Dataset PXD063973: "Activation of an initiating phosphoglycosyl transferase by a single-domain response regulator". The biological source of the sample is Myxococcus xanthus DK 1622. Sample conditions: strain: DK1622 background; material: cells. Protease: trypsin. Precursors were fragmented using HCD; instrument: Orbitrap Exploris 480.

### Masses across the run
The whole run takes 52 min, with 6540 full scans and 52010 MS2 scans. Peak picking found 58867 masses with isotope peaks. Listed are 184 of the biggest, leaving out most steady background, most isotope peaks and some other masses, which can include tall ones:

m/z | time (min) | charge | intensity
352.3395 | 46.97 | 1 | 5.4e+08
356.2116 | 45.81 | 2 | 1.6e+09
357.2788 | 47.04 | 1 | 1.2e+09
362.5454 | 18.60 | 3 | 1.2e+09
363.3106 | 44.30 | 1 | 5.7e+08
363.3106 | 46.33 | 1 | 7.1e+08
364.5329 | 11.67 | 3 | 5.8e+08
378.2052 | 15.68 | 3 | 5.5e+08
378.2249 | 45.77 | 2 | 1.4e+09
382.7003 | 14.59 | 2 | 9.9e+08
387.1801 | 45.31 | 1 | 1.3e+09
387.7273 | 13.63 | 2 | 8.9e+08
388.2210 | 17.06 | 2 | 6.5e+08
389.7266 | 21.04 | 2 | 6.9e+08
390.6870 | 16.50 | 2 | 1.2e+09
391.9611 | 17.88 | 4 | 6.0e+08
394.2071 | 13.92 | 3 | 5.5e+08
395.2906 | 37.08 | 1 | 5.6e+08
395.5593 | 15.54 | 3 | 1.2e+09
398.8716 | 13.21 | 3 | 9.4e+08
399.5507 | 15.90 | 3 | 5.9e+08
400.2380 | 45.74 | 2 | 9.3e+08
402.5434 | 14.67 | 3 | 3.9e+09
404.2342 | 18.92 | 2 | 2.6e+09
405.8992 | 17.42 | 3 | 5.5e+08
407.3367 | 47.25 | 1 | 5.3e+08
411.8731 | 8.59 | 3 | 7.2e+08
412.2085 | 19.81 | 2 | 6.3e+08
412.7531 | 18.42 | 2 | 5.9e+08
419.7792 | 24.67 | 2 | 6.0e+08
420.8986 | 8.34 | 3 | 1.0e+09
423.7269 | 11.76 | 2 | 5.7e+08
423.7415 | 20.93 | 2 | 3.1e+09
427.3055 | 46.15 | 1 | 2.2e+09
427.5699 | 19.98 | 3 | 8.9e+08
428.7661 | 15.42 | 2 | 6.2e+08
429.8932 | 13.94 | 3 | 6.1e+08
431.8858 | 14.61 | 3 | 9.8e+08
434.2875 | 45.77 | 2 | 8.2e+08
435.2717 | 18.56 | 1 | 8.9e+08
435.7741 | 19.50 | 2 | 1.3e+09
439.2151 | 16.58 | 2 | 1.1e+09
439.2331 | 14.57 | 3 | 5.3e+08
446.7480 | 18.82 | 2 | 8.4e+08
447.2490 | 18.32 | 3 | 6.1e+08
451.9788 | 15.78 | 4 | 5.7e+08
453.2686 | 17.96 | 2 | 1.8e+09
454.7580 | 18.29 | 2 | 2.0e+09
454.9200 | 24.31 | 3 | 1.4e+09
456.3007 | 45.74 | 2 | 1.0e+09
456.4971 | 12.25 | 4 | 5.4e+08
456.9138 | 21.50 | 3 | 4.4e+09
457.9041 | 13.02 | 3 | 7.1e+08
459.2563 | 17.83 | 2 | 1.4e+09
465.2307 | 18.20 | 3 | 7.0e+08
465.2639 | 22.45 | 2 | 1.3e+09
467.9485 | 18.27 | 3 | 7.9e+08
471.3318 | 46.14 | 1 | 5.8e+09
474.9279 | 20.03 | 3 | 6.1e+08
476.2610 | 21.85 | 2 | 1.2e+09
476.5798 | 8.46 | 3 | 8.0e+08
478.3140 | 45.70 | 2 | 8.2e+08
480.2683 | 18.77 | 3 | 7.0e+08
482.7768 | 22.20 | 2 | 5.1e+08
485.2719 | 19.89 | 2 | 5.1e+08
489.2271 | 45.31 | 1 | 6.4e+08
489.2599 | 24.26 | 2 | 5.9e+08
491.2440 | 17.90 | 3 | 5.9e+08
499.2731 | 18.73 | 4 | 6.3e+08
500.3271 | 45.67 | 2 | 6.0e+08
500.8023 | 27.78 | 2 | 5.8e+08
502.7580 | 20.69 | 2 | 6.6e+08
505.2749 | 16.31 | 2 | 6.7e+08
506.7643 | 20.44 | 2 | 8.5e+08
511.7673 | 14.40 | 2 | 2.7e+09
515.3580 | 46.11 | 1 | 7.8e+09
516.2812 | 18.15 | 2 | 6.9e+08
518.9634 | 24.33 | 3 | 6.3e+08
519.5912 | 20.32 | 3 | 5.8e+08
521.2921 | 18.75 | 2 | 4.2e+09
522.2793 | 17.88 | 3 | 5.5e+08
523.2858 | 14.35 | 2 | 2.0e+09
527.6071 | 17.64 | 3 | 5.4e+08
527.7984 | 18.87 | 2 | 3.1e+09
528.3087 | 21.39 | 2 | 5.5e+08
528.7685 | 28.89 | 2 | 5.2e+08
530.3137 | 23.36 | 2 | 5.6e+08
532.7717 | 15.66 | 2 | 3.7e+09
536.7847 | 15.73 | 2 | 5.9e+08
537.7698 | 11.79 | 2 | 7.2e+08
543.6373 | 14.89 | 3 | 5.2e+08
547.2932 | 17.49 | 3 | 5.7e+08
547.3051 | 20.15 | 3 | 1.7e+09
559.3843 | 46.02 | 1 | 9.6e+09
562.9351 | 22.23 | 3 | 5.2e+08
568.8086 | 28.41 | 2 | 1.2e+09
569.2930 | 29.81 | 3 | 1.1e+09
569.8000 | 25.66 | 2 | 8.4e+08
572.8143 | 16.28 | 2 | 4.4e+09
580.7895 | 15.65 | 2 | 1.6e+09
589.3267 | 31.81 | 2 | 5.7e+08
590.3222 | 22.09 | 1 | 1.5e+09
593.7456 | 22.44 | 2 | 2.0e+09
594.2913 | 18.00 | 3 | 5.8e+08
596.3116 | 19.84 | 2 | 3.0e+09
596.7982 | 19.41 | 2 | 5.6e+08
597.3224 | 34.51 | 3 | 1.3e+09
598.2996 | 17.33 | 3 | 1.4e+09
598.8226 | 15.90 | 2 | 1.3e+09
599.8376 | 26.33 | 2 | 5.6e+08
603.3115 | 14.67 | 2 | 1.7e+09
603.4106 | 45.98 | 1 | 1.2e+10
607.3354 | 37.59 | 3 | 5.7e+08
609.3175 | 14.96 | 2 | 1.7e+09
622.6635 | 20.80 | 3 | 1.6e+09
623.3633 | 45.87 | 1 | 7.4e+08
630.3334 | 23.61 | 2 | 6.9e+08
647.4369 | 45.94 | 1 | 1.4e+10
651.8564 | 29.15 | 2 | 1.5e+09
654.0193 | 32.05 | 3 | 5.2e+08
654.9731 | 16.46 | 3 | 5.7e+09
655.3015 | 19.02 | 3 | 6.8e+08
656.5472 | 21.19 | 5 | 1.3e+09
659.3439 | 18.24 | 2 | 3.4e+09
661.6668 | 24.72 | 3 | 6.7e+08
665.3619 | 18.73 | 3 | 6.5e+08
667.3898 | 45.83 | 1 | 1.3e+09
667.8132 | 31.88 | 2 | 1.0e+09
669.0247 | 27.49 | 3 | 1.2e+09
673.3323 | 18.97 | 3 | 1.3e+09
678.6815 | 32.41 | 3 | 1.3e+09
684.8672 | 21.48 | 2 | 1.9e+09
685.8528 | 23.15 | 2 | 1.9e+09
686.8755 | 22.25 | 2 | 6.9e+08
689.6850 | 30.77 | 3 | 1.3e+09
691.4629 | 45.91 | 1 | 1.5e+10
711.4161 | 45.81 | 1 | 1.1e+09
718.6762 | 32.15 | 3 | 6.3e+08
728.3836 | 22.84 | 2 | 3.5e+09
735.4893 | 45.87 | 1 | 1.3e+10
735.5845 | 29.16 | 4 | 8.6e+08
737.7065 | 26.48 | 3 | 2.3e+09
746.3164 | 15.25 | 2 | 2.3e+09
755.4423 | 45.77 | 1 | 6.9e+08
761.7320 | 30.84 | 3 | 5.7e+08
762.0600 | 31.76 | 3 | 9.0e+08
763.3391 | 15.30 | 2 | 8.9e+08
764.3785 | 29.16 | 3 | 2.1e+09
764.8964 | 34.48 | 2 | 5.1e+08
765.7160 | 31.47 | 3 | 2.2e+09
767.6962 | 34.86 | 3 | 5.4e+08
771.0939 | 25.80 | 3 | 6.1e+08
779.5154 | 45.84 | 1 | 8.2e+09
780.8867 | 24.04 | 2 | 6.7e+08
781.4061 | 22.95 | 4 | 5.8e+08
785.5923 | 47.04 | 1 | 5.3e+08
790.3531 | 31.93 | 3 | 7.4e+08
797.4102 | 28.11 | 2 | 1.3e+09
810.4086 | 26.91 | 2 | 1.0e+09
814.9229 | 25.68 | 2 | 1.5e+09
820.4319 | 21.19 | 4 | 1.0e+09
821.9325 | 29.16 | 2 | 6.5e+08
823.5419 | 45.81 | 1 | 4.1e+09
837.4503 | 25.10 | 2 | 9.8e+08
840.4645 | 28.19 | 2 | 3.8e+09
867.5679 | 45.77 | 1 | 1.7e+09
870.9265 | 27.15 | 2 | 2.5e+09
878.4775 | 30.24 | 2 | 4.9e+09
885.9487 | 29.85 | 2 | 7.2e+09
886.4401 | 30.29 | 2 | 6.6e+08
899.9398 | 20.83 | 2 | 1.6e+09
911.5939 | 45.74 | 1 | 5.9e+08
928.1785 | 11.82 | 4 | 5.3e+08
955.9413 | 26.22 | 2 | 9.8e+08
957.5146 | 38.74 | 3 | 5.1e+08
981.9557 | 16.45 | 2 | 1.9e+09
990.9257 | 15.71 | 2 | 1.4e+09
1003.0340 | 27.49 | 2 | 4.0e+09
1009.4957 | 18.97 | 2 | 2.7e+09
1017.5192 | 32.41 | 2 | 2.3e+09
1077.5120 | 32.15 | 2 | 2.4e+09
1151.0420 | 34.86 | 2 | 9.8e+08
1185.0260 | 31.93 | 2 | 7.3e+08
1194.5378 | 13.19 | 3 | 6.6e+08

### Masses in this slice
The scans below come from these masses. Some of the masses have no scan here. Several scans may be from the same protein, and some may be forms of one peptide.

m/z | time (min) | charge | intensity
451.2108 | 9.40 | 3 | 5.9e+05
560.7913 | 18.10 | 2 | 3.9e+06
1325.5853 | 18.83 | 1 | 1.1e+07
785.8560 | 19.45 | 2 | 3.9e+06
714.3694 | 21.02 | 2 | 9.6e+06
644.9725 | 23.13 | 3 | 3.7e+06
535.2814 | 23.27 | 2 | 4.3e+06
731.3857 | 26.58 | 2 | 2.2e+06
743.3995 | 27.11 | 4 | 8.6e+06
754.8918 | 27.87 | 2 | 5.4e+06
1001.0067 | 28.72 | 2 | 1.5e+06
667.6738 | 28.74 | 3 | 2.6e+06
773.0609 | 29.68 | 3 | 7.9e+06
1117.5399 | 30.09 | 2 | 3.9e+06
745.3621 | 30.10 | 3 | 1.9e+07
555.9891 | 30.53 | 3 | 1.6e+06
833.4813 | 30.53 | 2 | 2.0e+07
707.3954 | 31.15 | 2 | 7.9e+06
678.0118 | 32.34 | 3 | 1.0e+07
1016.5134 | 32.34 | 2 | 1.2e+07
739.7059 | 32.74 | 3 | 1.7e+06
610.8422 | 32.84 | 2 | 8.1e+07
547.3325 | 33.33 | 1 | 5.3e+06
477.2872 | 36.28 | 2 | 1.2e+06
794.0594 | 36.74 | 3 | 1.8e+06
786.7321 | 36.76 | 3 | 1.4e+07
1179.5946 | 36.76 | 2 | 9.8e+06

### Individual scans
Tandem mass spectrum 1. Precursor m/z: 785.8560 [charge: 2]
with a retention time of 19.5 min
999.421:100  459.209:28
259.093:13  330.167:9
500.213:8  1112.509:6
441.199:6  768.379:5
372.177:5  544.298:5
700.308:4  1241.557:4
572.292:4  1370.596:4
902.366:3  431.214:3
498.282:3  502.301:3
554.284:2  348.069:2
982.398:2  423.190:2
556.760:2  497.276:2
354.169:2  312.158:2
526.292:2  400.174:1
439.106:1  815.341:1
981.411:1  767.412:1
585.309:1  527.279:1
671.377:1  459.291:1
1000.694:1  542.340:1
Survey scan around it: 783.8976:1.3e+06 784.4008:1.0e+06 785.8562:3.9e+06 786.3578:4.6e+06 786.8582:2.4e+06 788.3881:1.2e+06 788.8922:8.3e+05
Assignment: SIEEIPSDTTC[+57.0215]YR
Posterior probability: 99%
From: histidine kinase (hsfB, Q1D1F8)
Peak assignments:
* 999.42 = y8
* 459.21 = b4
* 259.09 = EE internal
* 330.17 = b3
* 500.21 = y8²⁺
* 1112.51 = y9
* 441.20 = b4-H2O
* 372.18 = IEE internal
* 544.30 = a5
* 700.31 = y5
* 1241.56 = y10
* 572.29 = b5
* 1370.60 = y11
* 902.37 = y7
* 431.21 = a4
* 554.28 = b5-H2O
* 982.40 = y8-NH3
* 556.76 = y9²⁺
* 354.17 = IEE-H2O internal
* 312.16 = b3-H2O
* 815.34 = y6
* 981.41 = y8-H2O

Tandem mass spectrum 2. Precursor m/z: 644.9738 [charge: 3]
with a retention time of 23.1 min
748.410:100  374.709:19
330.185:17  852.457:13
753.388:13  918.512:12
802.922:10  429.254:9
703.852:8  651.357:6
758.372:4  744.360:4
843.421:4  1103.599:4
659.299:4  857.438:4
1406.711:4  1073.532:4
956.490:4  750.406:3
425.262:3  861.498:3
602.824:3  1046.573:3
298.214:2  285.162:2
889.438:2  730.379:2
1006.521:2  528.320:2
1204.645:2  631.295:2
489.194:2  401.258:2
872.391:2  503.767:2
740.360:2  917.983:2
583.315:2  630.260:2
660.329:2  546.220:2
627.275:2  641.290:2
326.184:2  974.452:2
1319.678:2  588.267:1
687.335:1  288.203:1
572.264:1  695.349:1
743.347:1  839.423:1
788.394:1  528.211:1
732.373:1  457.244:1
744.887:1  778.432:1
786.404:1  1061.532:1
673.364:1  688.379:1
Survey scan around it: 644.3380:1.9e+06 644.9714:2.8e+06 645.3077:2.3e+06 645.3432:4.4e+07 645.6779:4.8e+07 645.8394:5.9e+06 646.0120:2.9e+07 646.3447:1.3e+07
Assignment: RGDWDIETATDAEQGLR
Posterior probability: 90%
From: histidine kinase (hsfB, Q1D1F8)
Peak assignments:
* 889.44 = y8
* 872.39 = b7
* 630.26 = b5
* 288.20 = y2
* 743.35 = b6
* 788.39 = y7
* 1061.53 = y10
* 673.36 = y6
Further peaks fit a co-eluting peptide: VMVVVSDTGQGIPPEHLR/3 at m/z 645.34, with b3 330.19, y3 425.26, b4 429.25, b5 528.32, y5 651.36, b7 730.38, y6 748.41, y7 861.50, y8 918.51, y9 1046.57, b11 1073.53, y10 1103.60, y11 1204.65, y12 1319.68, y13 1406.71

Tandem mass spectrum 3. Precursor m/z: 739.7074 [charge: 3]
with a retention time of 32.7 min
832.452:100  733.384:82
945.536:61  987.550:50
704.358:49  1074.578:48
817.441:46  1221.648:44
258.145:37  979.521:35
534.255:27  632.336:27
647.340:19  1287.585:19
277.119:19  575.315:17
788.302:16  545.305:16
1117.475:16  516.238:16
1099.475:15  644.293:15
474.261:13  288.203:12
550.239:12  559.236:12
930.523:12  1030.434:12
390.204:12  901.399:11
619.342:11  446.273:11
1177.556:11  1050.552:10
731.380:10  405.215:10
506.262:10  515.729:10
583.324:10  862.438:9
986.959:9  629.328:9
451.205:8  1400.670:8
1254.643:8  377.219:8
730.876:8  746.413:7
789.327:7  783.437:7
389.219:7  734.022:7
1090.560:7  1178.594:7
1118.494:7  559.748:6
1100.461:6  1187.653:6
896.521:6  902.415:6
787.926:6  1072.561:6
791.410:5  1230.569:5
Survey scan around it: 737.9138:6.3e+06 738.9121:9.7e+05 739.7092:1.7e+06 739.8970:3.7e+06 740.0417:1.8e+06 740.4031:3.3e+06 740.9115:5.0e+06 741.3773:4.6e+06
Assignment: DAGRSDADLESLGLIEESALR
Posterior probability: 99%
From: histidine kinase (hsfB, Q1D1F8)
Peak assignments:
* 987.55 = y9
* 704.36 = y6
* 817.44 = y7
* 258.15 = SLG internal
* 1287.59 = b13
* 575.32 = y5
* 788.30 = b8
* 1117.48 = b11
* 1099.48 = b11-H2O
* 644.29 = b13²⁺
* 288.20 = y2
* 550.24 = b11-H2O²⁺
* 559.24 = b11²⁺
* 930.52 = y8
* 1030.43 = b10
* 901.40 = b9
* 446.27 = y4
* 515.73 = b10²⁺
* 451.21 = b9²⁺
* 1400.67 = b14
* 734.02 = precursor-NH3³⁺
* 1100.46 = b11-NH3
* 1187.65 = y11
* 1230.57 = b12

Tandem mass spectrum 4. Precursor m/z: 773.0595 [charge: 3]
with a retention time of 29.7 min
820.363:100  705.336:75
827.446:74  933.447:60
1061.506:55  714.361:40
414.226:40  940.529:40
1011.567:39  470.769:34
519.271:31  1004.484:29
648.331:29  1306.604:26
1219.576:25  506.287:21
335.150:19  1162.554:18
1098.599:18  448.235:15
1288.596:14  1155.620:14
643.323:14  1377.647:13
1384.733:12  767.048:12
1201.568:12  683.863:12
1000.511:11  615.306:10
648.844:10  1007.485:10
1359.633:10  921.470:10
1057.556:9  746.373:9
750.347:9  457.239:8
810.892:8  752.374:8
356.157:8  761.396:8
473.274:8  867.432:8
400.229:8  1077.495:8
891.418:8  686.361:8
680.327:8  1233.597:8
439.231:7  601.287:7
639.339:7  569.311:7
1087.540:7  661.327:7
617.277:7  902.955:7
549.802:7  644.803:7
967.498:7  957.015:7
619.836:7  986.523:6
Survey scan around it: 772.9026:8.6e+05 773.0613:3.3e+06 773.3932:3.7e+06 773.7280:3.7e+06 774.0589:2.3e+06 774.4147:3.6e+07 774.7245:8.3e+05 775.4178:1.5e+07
Assignment: ERMPTVLLASGTGALDGEALC[+57.0215]R
Posterior probability: 95%
From: Response regulator/GGDEF domain protein (MXAN_5340, Q1D1I3)
Peak assignments:
* 820.36 = y7
* 705.34 = y6
* 827.45 = b7
* 933.45 = y8
* 1061.51 = y10
* 714.36 = b6
* 414.23 = b7²⁺
* 940.53 = b8
* 1011.57 = b9
* 470.77 = b8²⁺
* 519.27 = y4
* 1004.48 = y9
* 1306.60 = y13
* 1219.58 = y12
* 506.29 = b9²⁺
* 335.15 = y2
* 1162.55 = y11
* 1098.60 = b10
* 448.24 = y3
* 1288.60 = y13-H2O
* 1155.62 = b11
* 1377.65 = y14
* 1384.73 = b14
* 1201.57 = y12-H2O
* 683.86 = b14-H2O²⁺
* 1359.63 = y14-H2O
* 680.33 = y14-H2O²⁺
* 601.29 = y12-H2O²⁺
* 569.31 = b11-H2O²⁺
* 549.80 = b10²⁺
* 644.80 = y13-H2O²⁺
* 619.84 = b12-H2O²⁺

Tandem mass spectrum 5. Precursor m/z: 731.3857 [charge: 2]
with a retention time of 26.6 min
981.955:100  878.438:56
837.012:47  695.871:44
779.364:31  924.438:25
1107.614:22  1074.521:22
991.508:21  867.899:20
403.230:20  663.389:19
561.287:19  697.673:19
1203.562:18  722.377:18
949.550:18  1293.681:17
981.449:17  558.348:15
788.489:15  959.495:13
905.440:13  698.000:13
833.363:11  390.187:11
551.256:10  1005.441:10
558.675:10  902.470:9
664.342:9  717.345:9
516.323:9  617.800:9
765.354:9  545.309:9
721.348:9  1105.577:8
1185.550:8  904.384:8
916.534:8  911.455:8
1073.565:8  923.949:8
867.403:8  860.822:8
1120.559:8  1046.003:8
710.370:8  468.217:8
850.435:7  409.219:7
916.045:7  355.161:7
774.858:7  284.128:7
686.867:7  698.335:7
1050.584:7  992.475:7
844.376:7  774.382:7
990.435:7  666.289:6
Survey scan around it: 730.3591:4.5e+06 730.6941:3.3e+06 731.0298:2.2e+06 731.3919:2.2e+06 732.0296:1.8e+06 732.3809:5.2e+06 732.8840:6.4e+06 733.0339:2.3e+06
Assignment: APGEGTGLGLSIAYR
Posterior probability: 90%
From: histidine kinase (hsfB, Q1D1F8)
Peak assignments:
* 695.87 = y14²⁺
* 1107.61 = y11
* 722.38 = precursor-H2O²⁺
* 949.55 = y9
* 1293.68 = y13
* 545.31 = y11-H2O²⁺
* 409.22 = y3
* 355.16 = b4
* 686.87 = y14-H2O²⁺
* 1050.58 = y10

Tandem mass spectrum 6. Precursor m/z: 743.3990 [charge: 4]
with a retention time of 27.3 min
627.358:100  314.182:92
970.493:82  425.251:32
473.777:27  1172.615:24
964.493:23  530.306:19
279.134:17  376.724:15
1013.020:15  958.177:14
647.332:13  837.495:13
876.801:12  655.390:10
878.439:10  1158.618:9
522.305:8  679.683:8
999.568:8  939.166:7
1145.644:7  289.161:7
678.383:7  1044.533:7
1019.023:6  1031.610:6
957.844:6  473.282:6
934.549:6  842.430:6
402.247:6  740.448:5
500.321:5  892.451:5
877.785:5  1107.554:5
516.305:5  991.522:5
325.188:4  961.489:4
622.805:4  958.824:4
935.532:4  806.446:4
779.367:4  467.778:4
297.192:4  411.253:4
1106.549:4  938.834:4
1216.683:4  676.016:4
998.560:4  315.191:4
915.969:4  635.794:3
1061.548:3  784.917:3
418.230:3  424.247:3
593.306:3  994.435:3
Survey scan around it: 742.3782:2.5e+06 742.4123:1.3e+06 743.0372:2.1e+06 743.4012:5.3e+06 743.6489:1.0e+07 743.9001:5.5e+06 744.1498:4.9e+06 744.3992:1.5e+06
Assignment: VGSVGVRPPPPPFDGASHAGGPPPLPGALGGR
Posterior probability: 99%
From: Response regulator/GGDEF domain protein (MXAN_5340, Q1D1I3)
Peak assignments:
* 627.36 = y7
* 314.18 = y7²⁺
* 970.49 = b21²⁺
* 425.25 = b9²⁺
* 473.78 = b10²⁺
* 1172.62 = b25²⁺
* 964.49 = y21²⁺
* 530.31 = y6
* 376.72 = b8²⁺
* 1013.02 = y22²⁺
* 958.18 = y31³⁺ isotope
* 647.33 = b21³⁺
* 837.50 = y9
* 876.80 = y28³⁺
* 655.39 = b7
* 522.31 = b11²⁺
* 679.68 = b22³⁺
* 939.17 = y30³⁺ isotope
* 1145.64 = y13
* 289.16 = y3
* 1019.02 = b22²⁺
* 1031.61 = y11
* 957.84 = y31³⁺
* 473.28 = y5
* 934.55 = y10
* 842.43 = y19²⁺
* 402.25 = y4
* 740.45 = y8
* 1107.55 = b24-NH3²⁺
* 516.31 = y11²⁺
* 325.19 = b4-H2O
* 961.49 = b21-H2O²⁺
* 467.78 = y10²⁺
* 938.83 = y30³⁺
* 1216.68 = y14
* 915.97 = y20²⁺
* 1061.55 = y23²⁺
* 784.92 = y18²⁺

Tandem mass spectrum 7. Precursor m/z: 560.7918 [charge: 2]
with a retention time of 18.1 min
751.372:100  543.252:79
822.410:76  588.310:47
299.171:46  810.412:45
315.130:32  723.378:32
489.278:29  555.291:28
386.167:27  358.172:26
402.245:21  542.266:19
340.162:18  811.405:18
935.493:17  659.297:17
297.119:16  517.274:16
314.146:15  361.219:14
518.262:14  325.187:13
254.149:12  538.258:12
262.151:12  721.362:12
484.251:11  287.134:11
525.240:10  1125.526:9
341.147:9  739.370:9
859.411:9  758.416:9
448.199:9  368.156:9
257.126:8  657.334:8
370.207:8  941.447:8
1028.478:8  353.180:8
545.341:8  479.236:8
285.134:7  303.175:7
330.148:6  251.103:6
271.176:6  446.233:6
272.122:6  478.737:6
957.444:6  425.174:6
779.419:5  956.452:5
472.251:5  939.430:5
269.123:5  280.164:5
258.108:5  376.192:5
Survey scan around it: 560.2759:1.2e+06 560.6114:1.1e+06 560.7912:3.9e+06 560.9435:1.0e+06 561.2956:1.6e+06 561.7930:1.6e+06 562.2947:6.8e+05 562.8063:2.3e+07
Assignment: ANLAYADVAGR
Posterior probability: 99%
From: histidine kinase (hsfB, Q1D1F8)
Peak assignments:
* 751.37 = y7
* 822.41 = y8
* 588.31 = y6
* 299.17 = b3
* 402.25 = y4
* 935.49 = y9
* 517.27 = y5
* 370.21 = b4
* 353.18 = b4-NH3
* 303.18 = y3
* 271.18 = a3
* 376.19 = y7²⁺
Further peaks fit a co-eluting peptide: LQNQAPSMSYAQVSR/3 at m/z 560.61, with y2 262.15, y3 361.22, b4 484.25, y4 489.28, b5 555.29, y6 723.38, b7 739.37, y7 810.41, y8 941.45, b9 957.44, y9 1028.48

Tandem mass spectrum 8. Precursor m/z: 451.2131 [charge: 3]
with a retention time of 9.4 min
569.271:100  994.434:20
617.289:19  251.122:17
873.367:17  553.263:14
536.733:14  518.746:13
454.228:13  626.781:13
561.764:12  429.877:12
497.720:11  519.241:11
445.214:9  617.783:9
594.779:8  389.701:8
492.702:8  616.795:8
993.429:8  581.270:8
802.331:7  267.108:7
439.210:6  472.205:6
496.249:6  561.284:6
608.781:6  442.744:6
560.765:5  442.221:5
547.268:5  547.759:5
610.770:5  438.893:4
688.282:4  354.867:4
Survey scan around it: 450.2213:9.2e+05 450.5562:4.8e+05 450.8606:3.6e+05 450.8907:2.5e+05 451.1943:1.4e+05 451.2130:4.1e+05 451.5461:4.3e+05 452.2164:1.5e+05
Assignment: DVTEEQSMTRR
Posterior probability: 90%
From: histidine kinase (hsfB, Q1D1F8)
Peak assignments:
* 569.27 = y9²⁺
* 518.75 = y8²⁺
* 454.23 = y7²⁺
* 445.21 = precursor-H2O³⁺
* 389.70 = y6²⁺
* 560.77 = y9-NH3²⁺

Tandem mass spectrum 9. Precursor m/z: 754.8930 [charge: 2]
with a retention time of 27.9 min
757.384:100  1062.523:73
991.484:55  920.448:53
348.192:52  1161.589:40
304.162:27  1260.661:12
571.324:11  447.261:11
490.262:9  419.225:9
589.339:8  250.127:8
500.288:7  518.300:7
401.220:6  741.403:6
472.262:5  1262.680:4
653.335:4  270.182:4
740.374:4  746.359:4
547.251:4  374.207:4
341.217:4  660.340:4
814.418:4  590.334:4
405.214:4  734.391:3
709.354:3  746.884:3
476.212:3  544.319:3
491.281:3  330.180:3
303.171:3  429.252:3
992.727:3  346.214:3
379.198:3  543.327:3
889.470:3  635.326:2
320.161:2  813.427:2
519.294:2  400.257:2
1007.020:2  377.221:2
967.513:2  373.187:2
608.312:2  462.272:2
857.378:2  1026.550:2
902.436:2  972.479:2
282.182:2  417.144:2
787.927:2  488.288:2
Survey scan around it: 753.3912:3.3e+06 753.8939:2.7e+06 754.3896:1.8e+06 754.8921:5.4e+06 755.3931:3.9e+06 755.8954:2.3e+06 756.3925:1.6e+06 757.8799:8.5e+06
Assignment: TFVVAAYPIAGDER
Posterior probability: 99%
From: histidine kinase (hsfB, Q1D1F8)
Peak assignments:
* 757.38 = y7
* 1062.52 = y10
* 991.48 = y9
* 920.45 = y8
* 348.19 = b3
* 1161.59 = y11
* 304.16 = y2
* 1260.66 = y12
* 571.32 = b6-H2O
* 447.26 = b4
* 589.34 = b6
* 500.29 = b5-H2O
* 518.30 = b5
* 270.18 = VVA internal
* 547.25 = y5
* 374.21 = YPI internal
* 341.22 = VVAA internal
* 660.34 = y6
* 405.21 = VAAY internal
* 734.39 = b7-H2O
* 476.21 = y4
* 330.18 = b3-H2O
* 429.25 = b4-H2O
* 346.21 = FVV internal
* 379.20 = y7²⁺
* 902.44 = y8-H2O
* 282.18 = PIA internal

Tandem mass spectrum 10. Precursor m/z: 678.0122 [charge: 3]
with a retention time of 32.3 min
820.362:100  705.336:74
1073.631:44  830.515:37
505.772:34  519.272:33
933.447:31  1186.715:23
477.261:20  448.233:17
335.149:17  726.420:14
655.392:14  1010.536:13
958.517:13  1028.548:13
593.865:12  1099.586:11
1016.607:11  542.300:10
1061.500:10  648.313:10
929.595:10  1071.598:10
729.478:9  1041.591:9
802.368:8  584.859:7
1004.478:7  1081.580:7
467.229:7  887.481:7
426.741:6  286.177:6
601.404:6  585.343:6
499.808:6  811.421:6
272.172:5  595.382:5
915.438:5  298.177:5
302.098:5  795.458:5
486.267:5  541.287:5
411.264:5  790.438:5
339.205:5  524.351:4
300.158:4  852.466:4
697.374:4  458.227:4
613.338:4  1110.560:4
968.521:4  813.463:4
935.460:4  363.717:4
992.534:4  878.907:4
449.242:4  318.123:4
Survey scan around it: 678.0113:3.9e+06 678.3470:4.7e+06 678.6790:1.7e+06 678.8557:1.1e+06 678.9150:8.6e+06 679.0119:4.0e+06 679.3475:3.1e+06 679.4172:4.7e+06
Relative to scan 4, this peptide measures about 285.14 Da lighter. Shared peaks include that scan's y2, y3, y4, y6, y7, y8, y9 and y10. Shifted by that mass: scan 4's b7 to 542.30 (b5 here), b8 to 655.39 (b6 here), b9 to 726.42 (b7 here), b10 to 813.46 (b8 here), b14 to 1099.59 (b12 here).
Assignment: MPTVLLASGTGALDGEALC[+57.0215]R
Posterior probability: 99%
From: Response regulator/GGDEF domain protein (MXAN_5340, Q1D1I3)
Peak assignments:
* 820.36 = y7
* 705.34 = y6
* 519.27 = y4
* 933.45 = y8
* 448.23 = y3
* 335.15 = y2
* 726.42 = b7
* 655.39 = b6
* 1010.54 = b11-H2O
* 1028.55 = b11
* 1099.59 = b12
* 542.30 = b5
* 1061.50 = y10
* 648.31 = y5
* 1004.48 = y9
* 1081.58 = b12-H2O
* 467.23 = y8²⁺
* 595.38 = PTVLLA internal
* 915.44 = y8-H2O
* 298.18 = PTV internal
* 302.10 = DGE internal
* 795.46 = b8-H2O
* 411.26 = PTVL internal
* 300.16 = ALD internal
* 852.47 = b9-H2O
* 458.23 = y8-H2O²⁺
* 813.46 = b8
* 318.12 = y2-NH3

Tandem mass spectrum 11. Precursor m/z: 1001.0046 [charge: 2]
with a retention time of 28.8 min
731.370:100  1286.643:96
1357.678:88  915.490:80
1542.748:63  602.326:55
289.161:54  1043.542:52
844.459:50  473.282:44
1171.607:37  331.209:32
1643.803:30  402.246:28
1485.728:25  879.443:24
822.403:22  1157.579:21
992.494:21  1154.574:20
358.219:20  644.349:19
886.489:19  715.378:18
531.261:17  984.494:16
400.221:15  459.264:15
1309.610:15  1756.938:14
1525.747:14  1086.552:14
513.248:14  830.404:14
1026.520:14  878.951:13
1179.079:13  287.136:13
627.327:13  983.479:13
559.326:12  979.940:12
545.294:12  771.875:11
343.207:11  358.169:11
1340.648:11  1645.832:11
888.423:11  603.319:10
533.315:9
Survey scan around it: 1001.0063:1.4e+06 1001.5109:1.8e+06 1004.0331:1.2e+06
Assignment: IMLTGQADQQAIEEAINR
Posterior probability: 99%
From: histidine kinase (hsfB, Q1D1F8)
Peak assignments:
* 731.37 = y6
* 1286.64 = y11
* 1357.68 = y12
* 915.49 = y8
* 1542.75 = y14
* 602.33 = y5
* 289.16 = y2
* 1043.54 = y9
* 844.46 = y7
* 473.28 = y4
* 1171.61 = y10
* 1643.80 = y15
* 402.25 = y3
* 1485.73 = y13
* 822.40 = y15²⁺
* 1157.58 = b11
* 992.49 = precursor-NH3²⁺
* 1154.57 = y10-NH3
* 358.22 = b3
* 644.35 = b6
* 715.38 = b7
* 400.22 = LTGQ internal
* 459.26 = b4
* 1525.75 = y14-NH3
* 830.40 = b8
* 1026.52 = y9-NH3
* 878.95 = y16²⁺
* 287.14 = TGQ internal
* 627.33 = b6-NH3
* 771.88 = y14²⁺
* 358.17 = TGQA internal
* 1340.65 = y12-NH3

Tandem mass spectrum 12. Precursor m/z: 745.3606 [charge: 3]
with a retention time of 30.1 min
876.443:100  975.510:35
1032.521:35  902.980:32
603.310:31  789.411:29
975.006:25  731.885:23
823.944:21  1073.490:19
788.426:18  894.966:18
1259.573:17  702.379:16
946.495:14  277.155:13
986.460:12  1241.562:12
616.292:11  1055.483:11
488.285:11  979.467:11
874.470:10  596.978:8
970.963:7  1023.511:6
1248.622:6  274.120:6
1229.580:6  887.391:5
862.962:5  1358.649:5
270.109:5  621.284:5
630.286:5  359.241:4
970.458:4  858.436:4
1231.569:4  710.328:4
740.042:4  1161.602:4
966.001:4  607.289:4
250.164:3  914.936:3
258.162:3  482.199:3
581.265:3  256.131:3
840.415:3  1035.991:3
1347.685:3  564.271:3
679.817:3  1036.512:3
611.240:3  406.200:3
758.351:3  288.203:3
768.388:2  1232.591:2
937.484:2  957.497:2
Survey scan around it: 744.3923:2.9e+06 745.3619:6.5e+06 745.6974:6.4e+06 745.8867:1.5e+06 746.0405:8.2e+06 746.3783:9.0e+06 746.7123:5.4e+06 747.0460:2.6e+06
Assignment: YLESAGHEVSWVSSVDEALR
Posterior probability: 99%
From: Response regulator/GGDEF domain protein (MXAN_5340, Q1D1I3)
Peak assignments:
* 876.44 = y8
* 975.51 = y9
* 603.31 = y5
* 789.41 = y7
* 1073.49 = b10
* 1259.57 = b11
* 702.38 = y6
* 277.16 = b2
* 986.46 = b9
* 1241.56 = b11-H2O
* 1055.48 = b10-H2O
* 488.29 = y4
* 979.47 = y18²⁺
* 970.96 = y18-NH3²⁺
* 1248.62 = y11
* 274.12 = SW internal
* 887.39 = b8
* 1358.65 = b12
* 621.28 = b6
* 630.29 = b11²⁺
* 359.24 = y3
* 970.46 = y18-H2O²⁺
* 858.44 = y8-H2O
* 1231.57 = a11
* 1161.60 = y10
* 1347.69 = y12
* 564.27 = b5
* 679.82 = b12²⁺
* 406.20 = b3
* 758.35 = b7
* 288.20 = y2
* 957.50 = y9-H2O

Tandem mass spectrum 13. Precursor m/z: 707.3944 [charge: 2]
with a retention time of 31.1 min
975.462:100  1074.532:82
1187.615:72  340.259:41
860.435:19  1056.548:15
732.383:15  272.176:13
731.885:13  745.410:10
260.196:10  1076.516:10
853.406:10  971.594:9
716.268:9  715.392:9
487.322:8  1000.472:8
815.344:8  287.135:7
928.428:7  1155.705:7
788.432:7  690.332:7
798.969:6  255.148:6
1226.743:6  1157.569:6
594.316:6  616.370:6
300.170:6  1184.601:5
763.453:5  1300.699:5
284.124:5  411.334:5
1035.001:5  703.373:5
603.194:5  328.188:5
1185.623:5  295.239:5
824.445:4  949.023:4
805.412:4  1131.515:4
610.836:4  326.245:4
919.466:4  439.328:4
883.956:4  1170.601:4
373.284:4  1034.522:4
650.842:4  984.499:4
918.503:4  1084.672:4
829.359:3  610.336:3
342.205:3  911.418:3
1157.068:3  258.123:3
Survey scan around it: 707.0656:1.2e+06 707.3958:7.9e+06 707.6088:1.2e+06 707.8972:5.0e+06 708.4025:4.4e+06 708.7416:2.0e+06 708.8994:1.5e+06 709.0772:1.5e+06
Assignment: LLLVDDEENILK
Posterior probability: 99%
From: histidine kinase (hsfB, Q1D1F8)
Peak assignments:
* 975.46 = y8
* 1074.53 = y9
* 1187.62 = y10
* 340.26 = b3
* 860.44 = y7
* 745.41 = y6
* 260.20 = y2
* 487.32 = y4
* 594.32 = y10²⁺
* 616.37 = y5
* 1300.70 = y11
* 411.33 = a4
* 328.19 = LVD internal
* 326.25 = LLV internal
* 439.33 = b4
* 1170.60 = y10-NH3
* 373.28 = y3

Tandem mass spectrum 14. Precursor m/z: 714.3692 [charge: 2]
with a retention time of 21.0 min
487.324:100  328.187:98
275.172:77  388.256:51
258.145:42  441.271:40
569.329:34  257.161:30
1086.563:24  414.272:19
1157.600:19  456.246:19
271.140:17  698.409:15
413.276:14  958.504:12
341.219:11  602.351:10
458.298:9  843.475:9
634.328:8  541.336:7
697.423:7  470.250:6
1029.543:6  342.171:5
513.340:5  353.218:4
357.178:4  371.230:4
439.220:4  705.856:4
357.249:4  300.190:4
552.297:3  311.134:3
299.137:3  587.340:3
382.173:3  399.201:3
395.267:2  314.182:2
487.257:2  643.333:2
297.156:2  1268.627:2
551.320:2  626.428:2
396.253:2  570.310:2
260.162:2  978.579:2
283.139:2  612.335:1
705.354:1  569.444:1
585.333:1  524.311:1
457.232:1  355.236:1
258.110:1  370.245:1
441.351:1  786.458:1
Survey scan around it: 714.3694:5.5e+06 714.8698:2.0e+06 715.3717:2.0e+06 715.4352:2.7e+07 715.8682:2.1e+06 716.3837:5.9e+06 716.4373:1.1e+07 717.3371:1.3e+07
Assignment: AAQAGADGC[+57.0215]LVGPLK
Posterior probability: 99%
From: Response regulator/GGDEF domain protein (MXAN_5340, Q1D1I3)
Peak assignments:
* 1086.56 = y11
* 414.27 = y4
* 1157.60 = y12
* 271.14 = b3
* 958.50 = y9
* 843.48 = y8
* 634.33 = y13-H2O²⁺
* 1029.54 = y10
* 513.34 = y5
* 705.86 = precursor-NH3²⁺
* 357.25 = y3
* 382.17 = b5-NH3
* 399.20 = b5
* 643.33 = y13²⁺
* 1268.63 = y13-NH3
* 626.43 = y6
* 786.46 = y7

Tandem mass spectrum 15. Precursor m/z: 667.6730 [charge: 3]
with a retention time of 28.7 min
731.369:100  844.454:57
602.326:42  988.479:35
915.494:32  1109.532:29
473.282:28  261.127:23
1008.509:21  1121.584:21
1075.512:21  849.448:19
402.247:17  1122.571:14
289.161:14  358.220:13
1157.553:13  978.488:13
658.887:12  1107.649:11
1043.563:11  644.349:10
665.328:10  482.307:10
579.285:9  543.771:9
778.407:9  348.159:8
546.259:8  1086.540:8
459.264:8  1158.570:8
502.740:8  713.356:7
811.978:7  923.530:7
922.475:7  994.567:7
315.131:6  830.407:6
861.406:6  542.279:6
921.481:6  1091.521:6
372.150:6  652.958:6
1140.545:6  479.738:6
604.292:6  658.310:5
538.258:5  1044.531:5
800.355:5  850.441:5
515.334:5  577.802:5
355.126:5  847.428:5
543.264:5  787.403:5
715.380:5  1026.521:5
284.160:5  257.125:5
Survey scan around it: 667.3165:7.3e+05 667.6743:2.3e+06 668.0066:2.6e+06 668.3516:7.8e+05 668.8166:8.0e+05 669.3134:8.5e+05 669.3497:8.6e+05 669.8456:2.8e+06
The same neutral mass as scan 11, in a different charge state and at about the same time. The peaks in common include scan 11's y2, y3, y4, y5, y6, y7, y8 and y9.
Assignment: IMLTGQADQQAIEEAINR
Posterior probability: 99%
From: histidine kinase (hsfB, Q1D1F8)
Peak assignments:
* 731.37 = y6
* 844.45 = y7
* 602.33 = y5
* 915.49 = y8
* 473.28 = y4
* 402.25 = y3
* 289.16 = y2
* 358.22 = b3
* 1157.55 = b11
* 1043.56 = y9
* 644.35 = b6
* 1086.54 = b10
* 459.26 = b4
* 713.36 = y6-H2O
* 315.13 = QAD internal
* 830.41 = b8
* 372.15 = DQQ internal
* 1140.55 = b11-NH3
* 577.80 = y10-NH3²⁺
* 715.38 = b7
* 1026.52 = y9-NH3
* 257.13 = QQ internal
Further peaks fit a co-eluting peptide: LIMEAIDQAGFK/2 at m/z 668.35, with y6 665.33, y7 778.41, y8 849.45, y9 978.49, y10 1109.53

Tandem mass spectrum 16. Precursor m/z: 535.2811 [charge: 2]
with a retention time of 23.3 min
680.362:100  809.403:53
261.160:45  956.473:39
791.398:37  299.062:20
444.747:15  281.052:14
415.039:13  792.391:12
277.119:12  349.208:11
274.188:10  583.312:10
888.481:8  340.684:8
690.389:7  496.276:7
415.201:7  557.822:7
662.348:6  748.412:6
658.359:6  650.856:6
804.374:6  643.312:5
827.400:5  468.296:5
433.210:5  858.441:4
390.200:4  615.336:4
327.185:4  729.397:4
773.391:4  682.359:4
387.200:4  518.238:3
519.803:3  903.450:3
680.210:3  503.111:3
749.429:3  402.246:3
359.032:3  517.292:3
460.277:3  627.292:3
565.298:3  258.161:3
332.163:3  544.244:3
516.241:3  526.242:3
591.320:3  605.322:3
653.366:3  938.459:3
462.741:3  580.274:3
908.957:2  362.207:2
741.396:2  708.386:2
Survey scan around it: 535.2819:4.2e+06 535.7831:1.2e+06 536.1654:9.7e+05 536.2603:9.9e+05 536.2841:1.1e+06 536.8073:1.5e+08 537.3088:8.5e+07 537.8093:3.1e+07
Assignment: IFEPSFTTK
Posterior probability: 99%
From: histidine kinase (hsfB, Q1D1F8)
Peak assignments:
* 680.36 = y6
* 809.40 = y7
* 261.16 = b2
* 956.47 = y8
* 791.40 = y7-H2O
* 277.12 = FE internal
* 349.21 = y3
* 583.31 = y5
* 340.68 = y6²⁺
* 496.28 = y4
* 662.35 = y6-H2O
* 433.21 = PSFT internal
* 390.20 = b3
* 565.30 = y5-H2O
* 332.16 = PSF internal
* 938.46 = y8-H2O
* 362.21 = a3

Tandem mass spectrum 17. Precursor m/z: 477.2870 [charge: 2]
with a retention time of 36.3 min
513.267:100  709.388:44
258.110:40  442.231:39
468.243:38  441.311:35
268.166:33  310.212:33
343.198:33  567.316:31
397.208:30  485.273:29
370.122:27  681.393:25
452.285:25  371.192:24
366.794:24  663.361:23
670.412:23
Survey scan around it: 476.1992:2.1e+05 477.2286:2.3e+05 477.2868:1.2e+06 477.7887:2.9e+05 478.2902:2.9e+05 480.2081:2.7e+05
Assignment: AEGLAAPVLL
Posterior probability: 99%
From: Response regulator/GGDEF domain protein (MXAN_5340, Q1D1I3)
Peak assignments:
* 513.27 = b6
* 709.39 = b8
* 258.11 = b3
* 442.23 = b5
* 441.31 = y4
* 268.17 = APV internal
* 310.21 = PVL internal
* 343.20 = a4
* 485.27 = a6
* 681.39 = a8
* 371.19 = b4

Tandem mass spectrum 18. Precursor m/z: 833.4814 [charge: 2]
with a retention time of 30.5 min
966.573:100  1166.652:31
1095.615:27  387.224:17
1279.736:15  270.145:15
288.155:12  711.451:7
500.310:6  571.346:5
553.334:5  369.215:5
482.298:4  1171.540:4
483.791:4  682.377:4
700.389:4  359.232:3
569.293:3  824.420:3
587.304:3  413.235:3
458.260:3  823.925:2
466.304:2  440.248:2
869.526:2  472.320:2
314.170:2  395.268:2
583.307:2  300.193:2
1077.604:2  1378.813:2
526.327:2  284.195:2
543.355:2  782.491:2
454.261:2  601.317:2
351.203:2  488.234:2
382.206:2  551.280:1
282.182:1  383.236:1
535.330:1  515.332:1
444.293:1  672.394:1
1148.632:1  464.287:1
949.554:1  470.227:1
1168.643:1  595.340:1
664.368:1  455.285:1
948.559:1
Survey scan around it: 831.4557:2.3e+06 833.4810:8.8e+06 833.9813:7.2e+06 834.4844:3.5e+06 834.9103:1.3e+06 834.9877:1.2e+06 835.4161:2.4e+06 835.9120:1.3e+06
Assignment: SSIVLAEPSAPVAGVLR
Posterior probability: 99%
From: Response regulator/GGDEF domain protein (MXAN_5340, Q1D1I3)
Peak assignments:
* 966.57 = y10
* 1166.65 = y12
* 1095.62 = y11
* 387.22 = b4
* 1279.74 = y13
* 270.15 = b3-H2O
* 288.16 = b3
* 711.45 = y7
* 500.31 = b5
* 571.35 = b6
* 553.33 = b6-H2O
* 369.22 = b4-H2O
* 482.30 = b5-H2O
* 483.79 = y10²⁺
* 682.38 = b7-H2O
* 700.39 = b7
* 869.53 = y9
* 314.17 = LAE internal
* 300.19 = SIV internal
* 1077.60 = y11-H2O
* 1378.81 = y14
* 284.20 = VLA internal
* 543.36 = a6
* 782.49 = y8
* 282.18 = SIV-H2O internal
* 383.24 = y8-NH3²⁺
* 515.33 = y5
* 444.29 = y4
* 672.39 = a7
* 949.55 = y10-NH3
* 948.56 = y10-H2O

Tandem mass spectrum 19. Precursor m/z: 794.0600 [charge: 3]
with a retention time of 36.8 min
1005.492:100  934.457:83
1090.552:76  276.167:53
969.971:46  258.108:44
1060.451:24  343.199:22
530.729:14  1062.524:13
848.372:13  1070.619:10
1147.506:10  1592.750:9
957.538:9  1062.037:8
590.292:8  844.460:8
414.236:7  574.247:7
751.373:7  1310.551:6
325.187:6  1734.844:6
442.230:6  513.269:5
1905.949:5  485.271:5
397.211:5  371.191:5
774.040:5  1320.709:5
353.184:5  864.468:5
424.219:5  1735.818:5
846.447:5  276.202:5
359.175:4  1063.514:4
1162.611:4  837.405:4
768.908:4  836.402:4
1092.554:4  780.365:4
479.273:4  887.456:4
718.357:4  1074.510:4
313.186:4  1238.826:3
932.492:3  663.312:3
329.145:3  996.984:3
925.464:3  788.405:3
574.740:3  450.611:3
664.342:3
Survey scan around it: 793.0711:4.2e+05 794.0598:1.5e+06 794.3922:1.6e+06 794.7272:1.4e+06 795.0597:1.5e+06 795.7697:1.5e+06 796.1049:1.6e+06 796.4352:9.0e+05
Assignment: unassigned

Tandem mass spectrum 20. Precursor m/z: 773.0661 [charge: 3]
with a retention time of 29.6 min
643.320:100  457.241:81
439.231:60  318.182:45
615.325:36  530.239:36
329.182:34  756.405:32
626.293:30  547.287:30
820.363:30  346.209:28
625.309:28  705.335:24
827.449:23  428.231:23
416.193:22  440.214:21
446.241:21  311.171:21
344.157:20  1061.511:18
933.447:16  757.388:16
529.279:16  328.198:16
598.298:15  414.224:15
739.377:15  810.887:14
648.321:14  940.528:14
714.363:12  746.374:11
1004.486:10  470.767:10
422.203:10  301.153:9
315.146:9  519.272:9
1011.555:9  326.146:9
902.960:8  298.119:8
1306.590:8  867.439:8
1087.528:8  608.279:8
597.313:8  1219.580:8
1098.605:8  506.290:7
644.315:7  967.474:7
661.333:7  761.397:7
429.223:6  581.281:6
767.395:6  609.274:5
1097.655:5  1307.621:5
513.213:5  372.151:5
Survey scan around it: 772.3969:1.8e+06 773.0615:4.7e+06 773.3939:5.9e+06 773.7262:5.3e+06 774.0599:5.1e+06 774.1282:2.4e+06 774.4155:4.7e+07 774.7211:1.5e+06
The same precursor as scan 4 and at about the same time. Shared peaks include scan 4's y4, y6, y7, y8, y9, y10, y12 and y13.
Assignment: ERMPTVLLASGTGALDGEALC[+57.0215]R
Posterior probability: 90%
From: Response regulator/GGDEF domain protein (MXAN_5340, Q1D1I3)
Peak assignments:
* 329.18 = LASG internal
* 820.36 = y7
* 705.34 = y6
* 827.45 = b7
* 1061.51 = y10
* 933.45 = y8
* 414.22 = b7²⁺
* 648.32 = y5
* 940.53 = b8
* 714.36 = b6
* 1004.49 = y9
* 470.77 = b8²⁺
* 519.27 = y4
* 1011.56 = b9
* 1306.59 = y13
* 1219.58 = y12
* 1098.61 = b10
* 506.29 = b9²⁺
* 767.40 = precursor-NH3³⁺

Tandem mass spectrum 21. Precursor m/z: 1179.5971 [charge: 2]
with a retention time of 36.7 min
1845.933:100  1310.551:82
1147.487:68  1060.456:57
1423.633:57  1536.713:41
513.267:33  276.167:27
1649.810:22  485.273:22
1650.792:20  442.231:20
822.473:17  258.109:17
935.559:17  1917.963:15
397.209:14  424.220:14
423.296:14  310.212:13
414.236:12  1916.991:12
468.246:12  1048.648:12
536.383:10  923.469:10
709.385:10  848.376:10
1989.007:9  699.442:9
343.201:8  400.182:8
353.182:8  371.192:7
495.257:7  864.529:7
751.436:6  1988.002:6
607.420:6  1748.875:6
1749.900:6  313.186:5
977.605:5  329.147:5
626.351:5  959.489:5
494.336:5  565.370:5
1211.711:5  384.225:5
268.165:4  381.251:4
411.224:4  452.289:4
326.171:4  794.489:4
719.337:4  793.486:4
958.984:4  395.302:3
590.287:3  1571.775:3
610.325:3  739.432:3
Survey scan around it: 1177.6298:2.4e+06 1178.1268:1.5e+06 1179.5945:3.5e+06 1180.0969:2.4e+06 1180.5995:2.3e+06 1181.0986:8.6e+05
Relative to scan 17, the neutral mass is about 1404.62 Da heavier. The peaks in common include scan 17's b3, b4, b5, b6 and b8. Moved by the same mass: scan 17's y4 to 1845.93 (y16 here).
Assignment: AEGLAAPVLLLYSPDEEQADTR
Posterior probability: 99%
From: Response regulator/GGDEF domain protein (MXAN_5340, Q1D1I3)
Peak assignments:
* 1845.93 = y16
* 1310.55 = y11
* 1147.49 = y10
* 1060.46 = y9
* 1423.63 = y12
* 1536.71 = y13
* 513.27 = b6
* 276.17 = y2
* 1649.81 = y14
* 485.27 = a6
* 442.23 = b5
* 822.47 = b9
* 258.11 = b3
* 935.56 = b10
* 424.22 = b5-H2O
* 423.30 = PVLL internal
* 310.21 = PVL internal
* 414.24 = a5
* 1048.65 = b11
* 536.38 = PVLLL internal
* 923.47 = y16²⁺
* 709.39 = b8
* 848.38 = y7
* 1989.01 = y18 isotope
* 699.44 = PVLLLY internal
* 343.20 = a4
* 353.18 = b4-H2O
* 371.19 = b4
* 495.26 = b6-H2O
* 1988.00 = y18
* 1748.88 = y15
* 313.19 = GLAA internal
* 329.15 = EQA internal
* 959.49 = y17²⁺ isotope
* 1211.71 = b12
* 268.17 = APV internal
* 381.25 = APVL internal
* 719.34 = y6
* 958.98 = y17²⁺
* 590.29 = y5
* 610.33 = b7

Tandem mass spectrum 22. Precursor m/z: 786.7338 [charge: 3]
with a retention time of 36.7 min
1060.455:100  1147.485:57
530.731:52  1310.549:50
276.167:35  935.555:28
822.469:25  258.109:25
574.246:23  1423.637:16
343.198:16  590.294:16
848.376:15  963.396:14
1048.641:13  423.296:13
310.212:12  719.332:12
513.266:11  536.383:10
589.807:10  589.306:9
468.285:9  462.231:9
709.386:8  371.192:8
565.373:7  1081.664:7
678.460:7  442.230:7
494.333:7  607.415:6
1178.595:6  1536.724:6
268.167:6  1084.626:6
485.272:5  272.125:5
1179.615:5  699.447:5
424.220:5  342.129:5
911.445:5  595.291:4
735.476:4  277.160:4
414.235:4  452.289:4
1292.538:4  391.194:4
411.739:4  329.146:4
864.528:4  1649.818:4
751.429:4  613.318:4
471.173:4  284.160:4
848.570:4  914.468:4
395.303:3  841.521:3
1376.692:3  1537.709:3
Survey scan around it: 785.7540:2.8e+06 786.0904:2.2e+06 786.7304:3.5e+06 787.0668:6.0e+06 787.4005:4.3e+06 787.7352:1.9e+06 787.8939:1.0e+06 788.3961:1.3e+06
Same neutral mass as scan 21, in a different charge state and at about the same time. The peaks in common include that scan's y6, y7, y9, y10, y11, y12, y13 and y14.
Assignment: AEGLAAPVLLLYSPDEEQADTR
Posterior probability: 99%
From: Response regulator/GGDEF domain protein (MXAN_5340, Q1D1I3)
Peak assignments:
* 1060.46 = y9
* 1147.49 = y10
* 530.73 = y9²⁺
* 1310.55 = y11
* 276.17 = y2
* 935.56 = b10
* 822.47 = b9
* 258.11 = b3
* 574.25 = y10²⁺
* 1423.64 = y12
* 343.20 = a4
* 590.29 = y5
* 848.38 = y7
* 963.40 = y8
* 1048.64 = b11
* 423.30 = PVLL internal
* 310.21 = PVL internal
* 719.33 = y6
* 513.27 = b6
* 536.38 = PVLLL internal
* 462.23 = y4
* 709.39 = b8
* 371.19 = b4
* 442.23 = b5
* 1536.72 = y13
* 268.17 = APV internal
* 485.27 = a6
* 699.45 = PVLLLY internal
* 424.22 = b5-H2O
* 342.13 = PDE internal
* 414.24 = a5
* 1292.54 = y11-H2O
* 391.19 = y3
* 329.15 = EQA internal
* 1649.82 = y14
* 471.17 = PDEE internal
* 914.47 = y16-H2O²⁺

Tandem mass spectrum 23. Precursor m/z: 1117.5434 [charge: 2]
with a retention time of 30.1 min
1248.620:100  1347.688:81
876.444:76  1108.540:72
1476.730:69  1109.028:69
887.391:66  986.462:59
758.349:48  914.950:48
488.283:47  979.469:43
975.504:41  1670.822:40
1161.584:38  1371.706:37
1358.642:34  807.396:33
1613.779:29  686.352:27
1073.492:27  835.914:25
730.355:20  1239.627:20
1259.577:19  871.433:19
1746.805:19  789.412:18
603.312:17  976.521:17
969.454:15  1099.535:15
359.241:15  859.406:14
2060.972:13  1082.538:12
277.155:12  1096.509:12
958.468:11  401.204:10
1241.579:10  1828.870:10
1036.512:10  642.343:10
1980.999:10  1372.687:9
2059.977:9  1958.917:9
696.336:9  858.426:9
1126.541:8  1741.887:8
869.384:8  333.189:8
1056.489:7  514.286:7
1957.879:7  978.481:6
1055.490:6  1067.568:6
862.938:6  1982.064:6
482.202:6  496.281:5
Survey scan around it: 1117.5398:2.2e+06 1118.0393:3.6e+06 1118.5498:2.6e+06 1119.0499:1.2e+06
Same neutral mass as scan 12, in a different charge state and at about the same time. Recurring here: that scan's y5, y7, y8, y9, y10, y11, y12 and y18²⁺.
Assignment: YLESAGHEVSWVSSVDEALR
Posterior probability: 99%
From: Response regulator/GGDEF domain protein (MXAN_5340, Q1D1I3)
Peak assignments:
* 1248.62 = y11
* 1347.69 = y12
* 876.44 = y8
* 1108.54 = precursor-H2O²⁺
* 1476.73 = y13
* 1109.03 = precursor-NH3²⁺
* 887.39 = b8
* 986.46 = b9
* 758.35 = b7
* 914.95 = y17²⁺
* 488.28 = y4
* 979.47 = y18²⁺
* 975.50 = y9
* 1670.82 = y15
* 1161.58 = y10
* 1358.64 = b12
* 807.40 = y14²⁺
* 1613.78 = y14
* 1073.49 = b10
* 835.91 = y15²⁺
* 730.36 = y13-NH3²⁺
* 1259.58 = b11
* 871.43 = y16²⁺
* 1746.81 = b16
* 789.41 = y7
* 603.31 = y5
* 359.24 = y3
* 859.41 = y8-NH3
* 2060.97 = b19 isotope
* 277.16 = b2
* 958.47 = a9
* 401.20 = LESA internal
* 1828.87 = y17
* 2059.98 = b19
* 858.43 = y8-H2O
* 869.38 = b8-H2O
* 1056.49 = b10-H2O isotope
* 1055.49 = b10-H2O

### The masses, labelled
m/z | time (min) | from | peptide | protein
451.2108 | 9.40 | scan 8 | DVTEEQSMTRR | hsfB
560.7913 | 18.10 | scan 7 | ANLAYADVAGR | hsfB
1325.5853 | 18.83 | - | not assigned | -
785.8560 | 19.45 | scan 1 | SIEEIPSDTTC[+57.0215]YR | hsfB
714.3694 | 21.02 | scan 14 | AAQAGADGC[+57.0215]LVGPLK | Response regulator/GGDEF domain protein (Q1D1I3)
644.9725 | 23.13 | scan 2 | RGDWDIETATDAEQGLR | hsfB
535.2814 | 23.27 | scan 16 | IFEPSFTTK | hsfB
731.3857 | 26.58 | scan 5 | APGEGTGLGLSIAYR | hsfB
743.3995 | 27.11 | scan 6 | VGSVGVRPPPPPFDGASHAGGPPPLPGALGGR | Response regulator/GGDEF domain protein (Q1D1I3)
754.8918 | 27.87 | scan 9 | TFVVAAYPIAGDER | hsfB
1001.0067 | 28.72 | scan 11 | IMLTGQADQQAIEEAINR | hsfB
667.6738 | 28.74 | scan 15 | IMLTGQADQQAIEEAINR | hsfB
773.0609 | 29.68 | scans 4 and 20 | ERMPTVLLASGTGALDGEALC[+57.0215]R | Response regulator/GGDEF domain protein (Q1D1I3)
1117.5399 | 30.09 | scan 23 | YLESAGHEVSWVSSVDEALR | Response regulator/GGDEF domain protein (Q1D1I3)
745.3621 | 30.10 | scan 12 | YLESAGHEVSWVSSVDEALR | Response regulator/GGDEF domain protein (Q1D1I3)
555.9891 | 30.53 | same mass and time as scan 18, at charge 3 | SSIVLAEPSAPVAGVLR | Response regulator/GGDEF domain protein (Q1D1I3)
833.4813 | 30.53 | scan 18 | SSIVLAEPSAPVAGVLR | Response regulator/GGDEF domain protein (Q1D1I3)
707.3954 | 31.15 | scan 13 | LLLVDDEENILK | hsfB
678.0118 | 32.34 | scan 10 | MPTVLLASGTGALDGEALC[+57.0215]R | Response regulator/GGDEF domain protein (Q1D1I3)
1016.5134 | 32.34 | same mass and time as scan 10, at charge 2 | MPTVLLASGTGALDGEALC[+57.0215]R | Response regulator/GGDEF domain protein (Q1D1I3)
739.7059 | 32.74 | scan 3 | DAGRSDADLESLGLIEESALR | hsfB
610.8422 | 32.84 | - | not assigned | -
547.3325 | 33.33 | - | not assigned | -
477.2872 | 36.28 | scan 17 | AEGLAAPVLL | Response regulator/GGDEF domain protein (Q1D1I3)
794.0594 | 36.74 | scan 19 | not assigned | -
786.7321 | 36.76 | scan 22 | AEGLAAPVLLLYSPDEEQADTR | Response regulator/GGDEF domain protein (Q1D1I3)
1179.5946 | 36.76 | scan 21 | AEGLAAPVLLLYSPDEEQADTR | Response regulator/GGDEF domain protein (Q1D1I3)

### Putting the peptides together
- Scans 1, 2, 3, 5, 7, 8, 9, 11, 13, 15 and 16: 10 peptides of histidine kinase (hsfB, Q1D1F8). These scans cover residues 20-31, 39-55, 93-110, 206-229, 263-276, 283-293, 331-351 and 469-492 of its 527 residues.
- Scans 4, 6, 10, 12, 14, 17, 18, 20, 21, 22 and 23: 8 peptides of Response regulator/GGDEF domain protein (MXAN_5340, Q1D1I3). These scans cover residues 2-18, 20-39, 43-64, 68-104 and 125-156 of its 546 residues.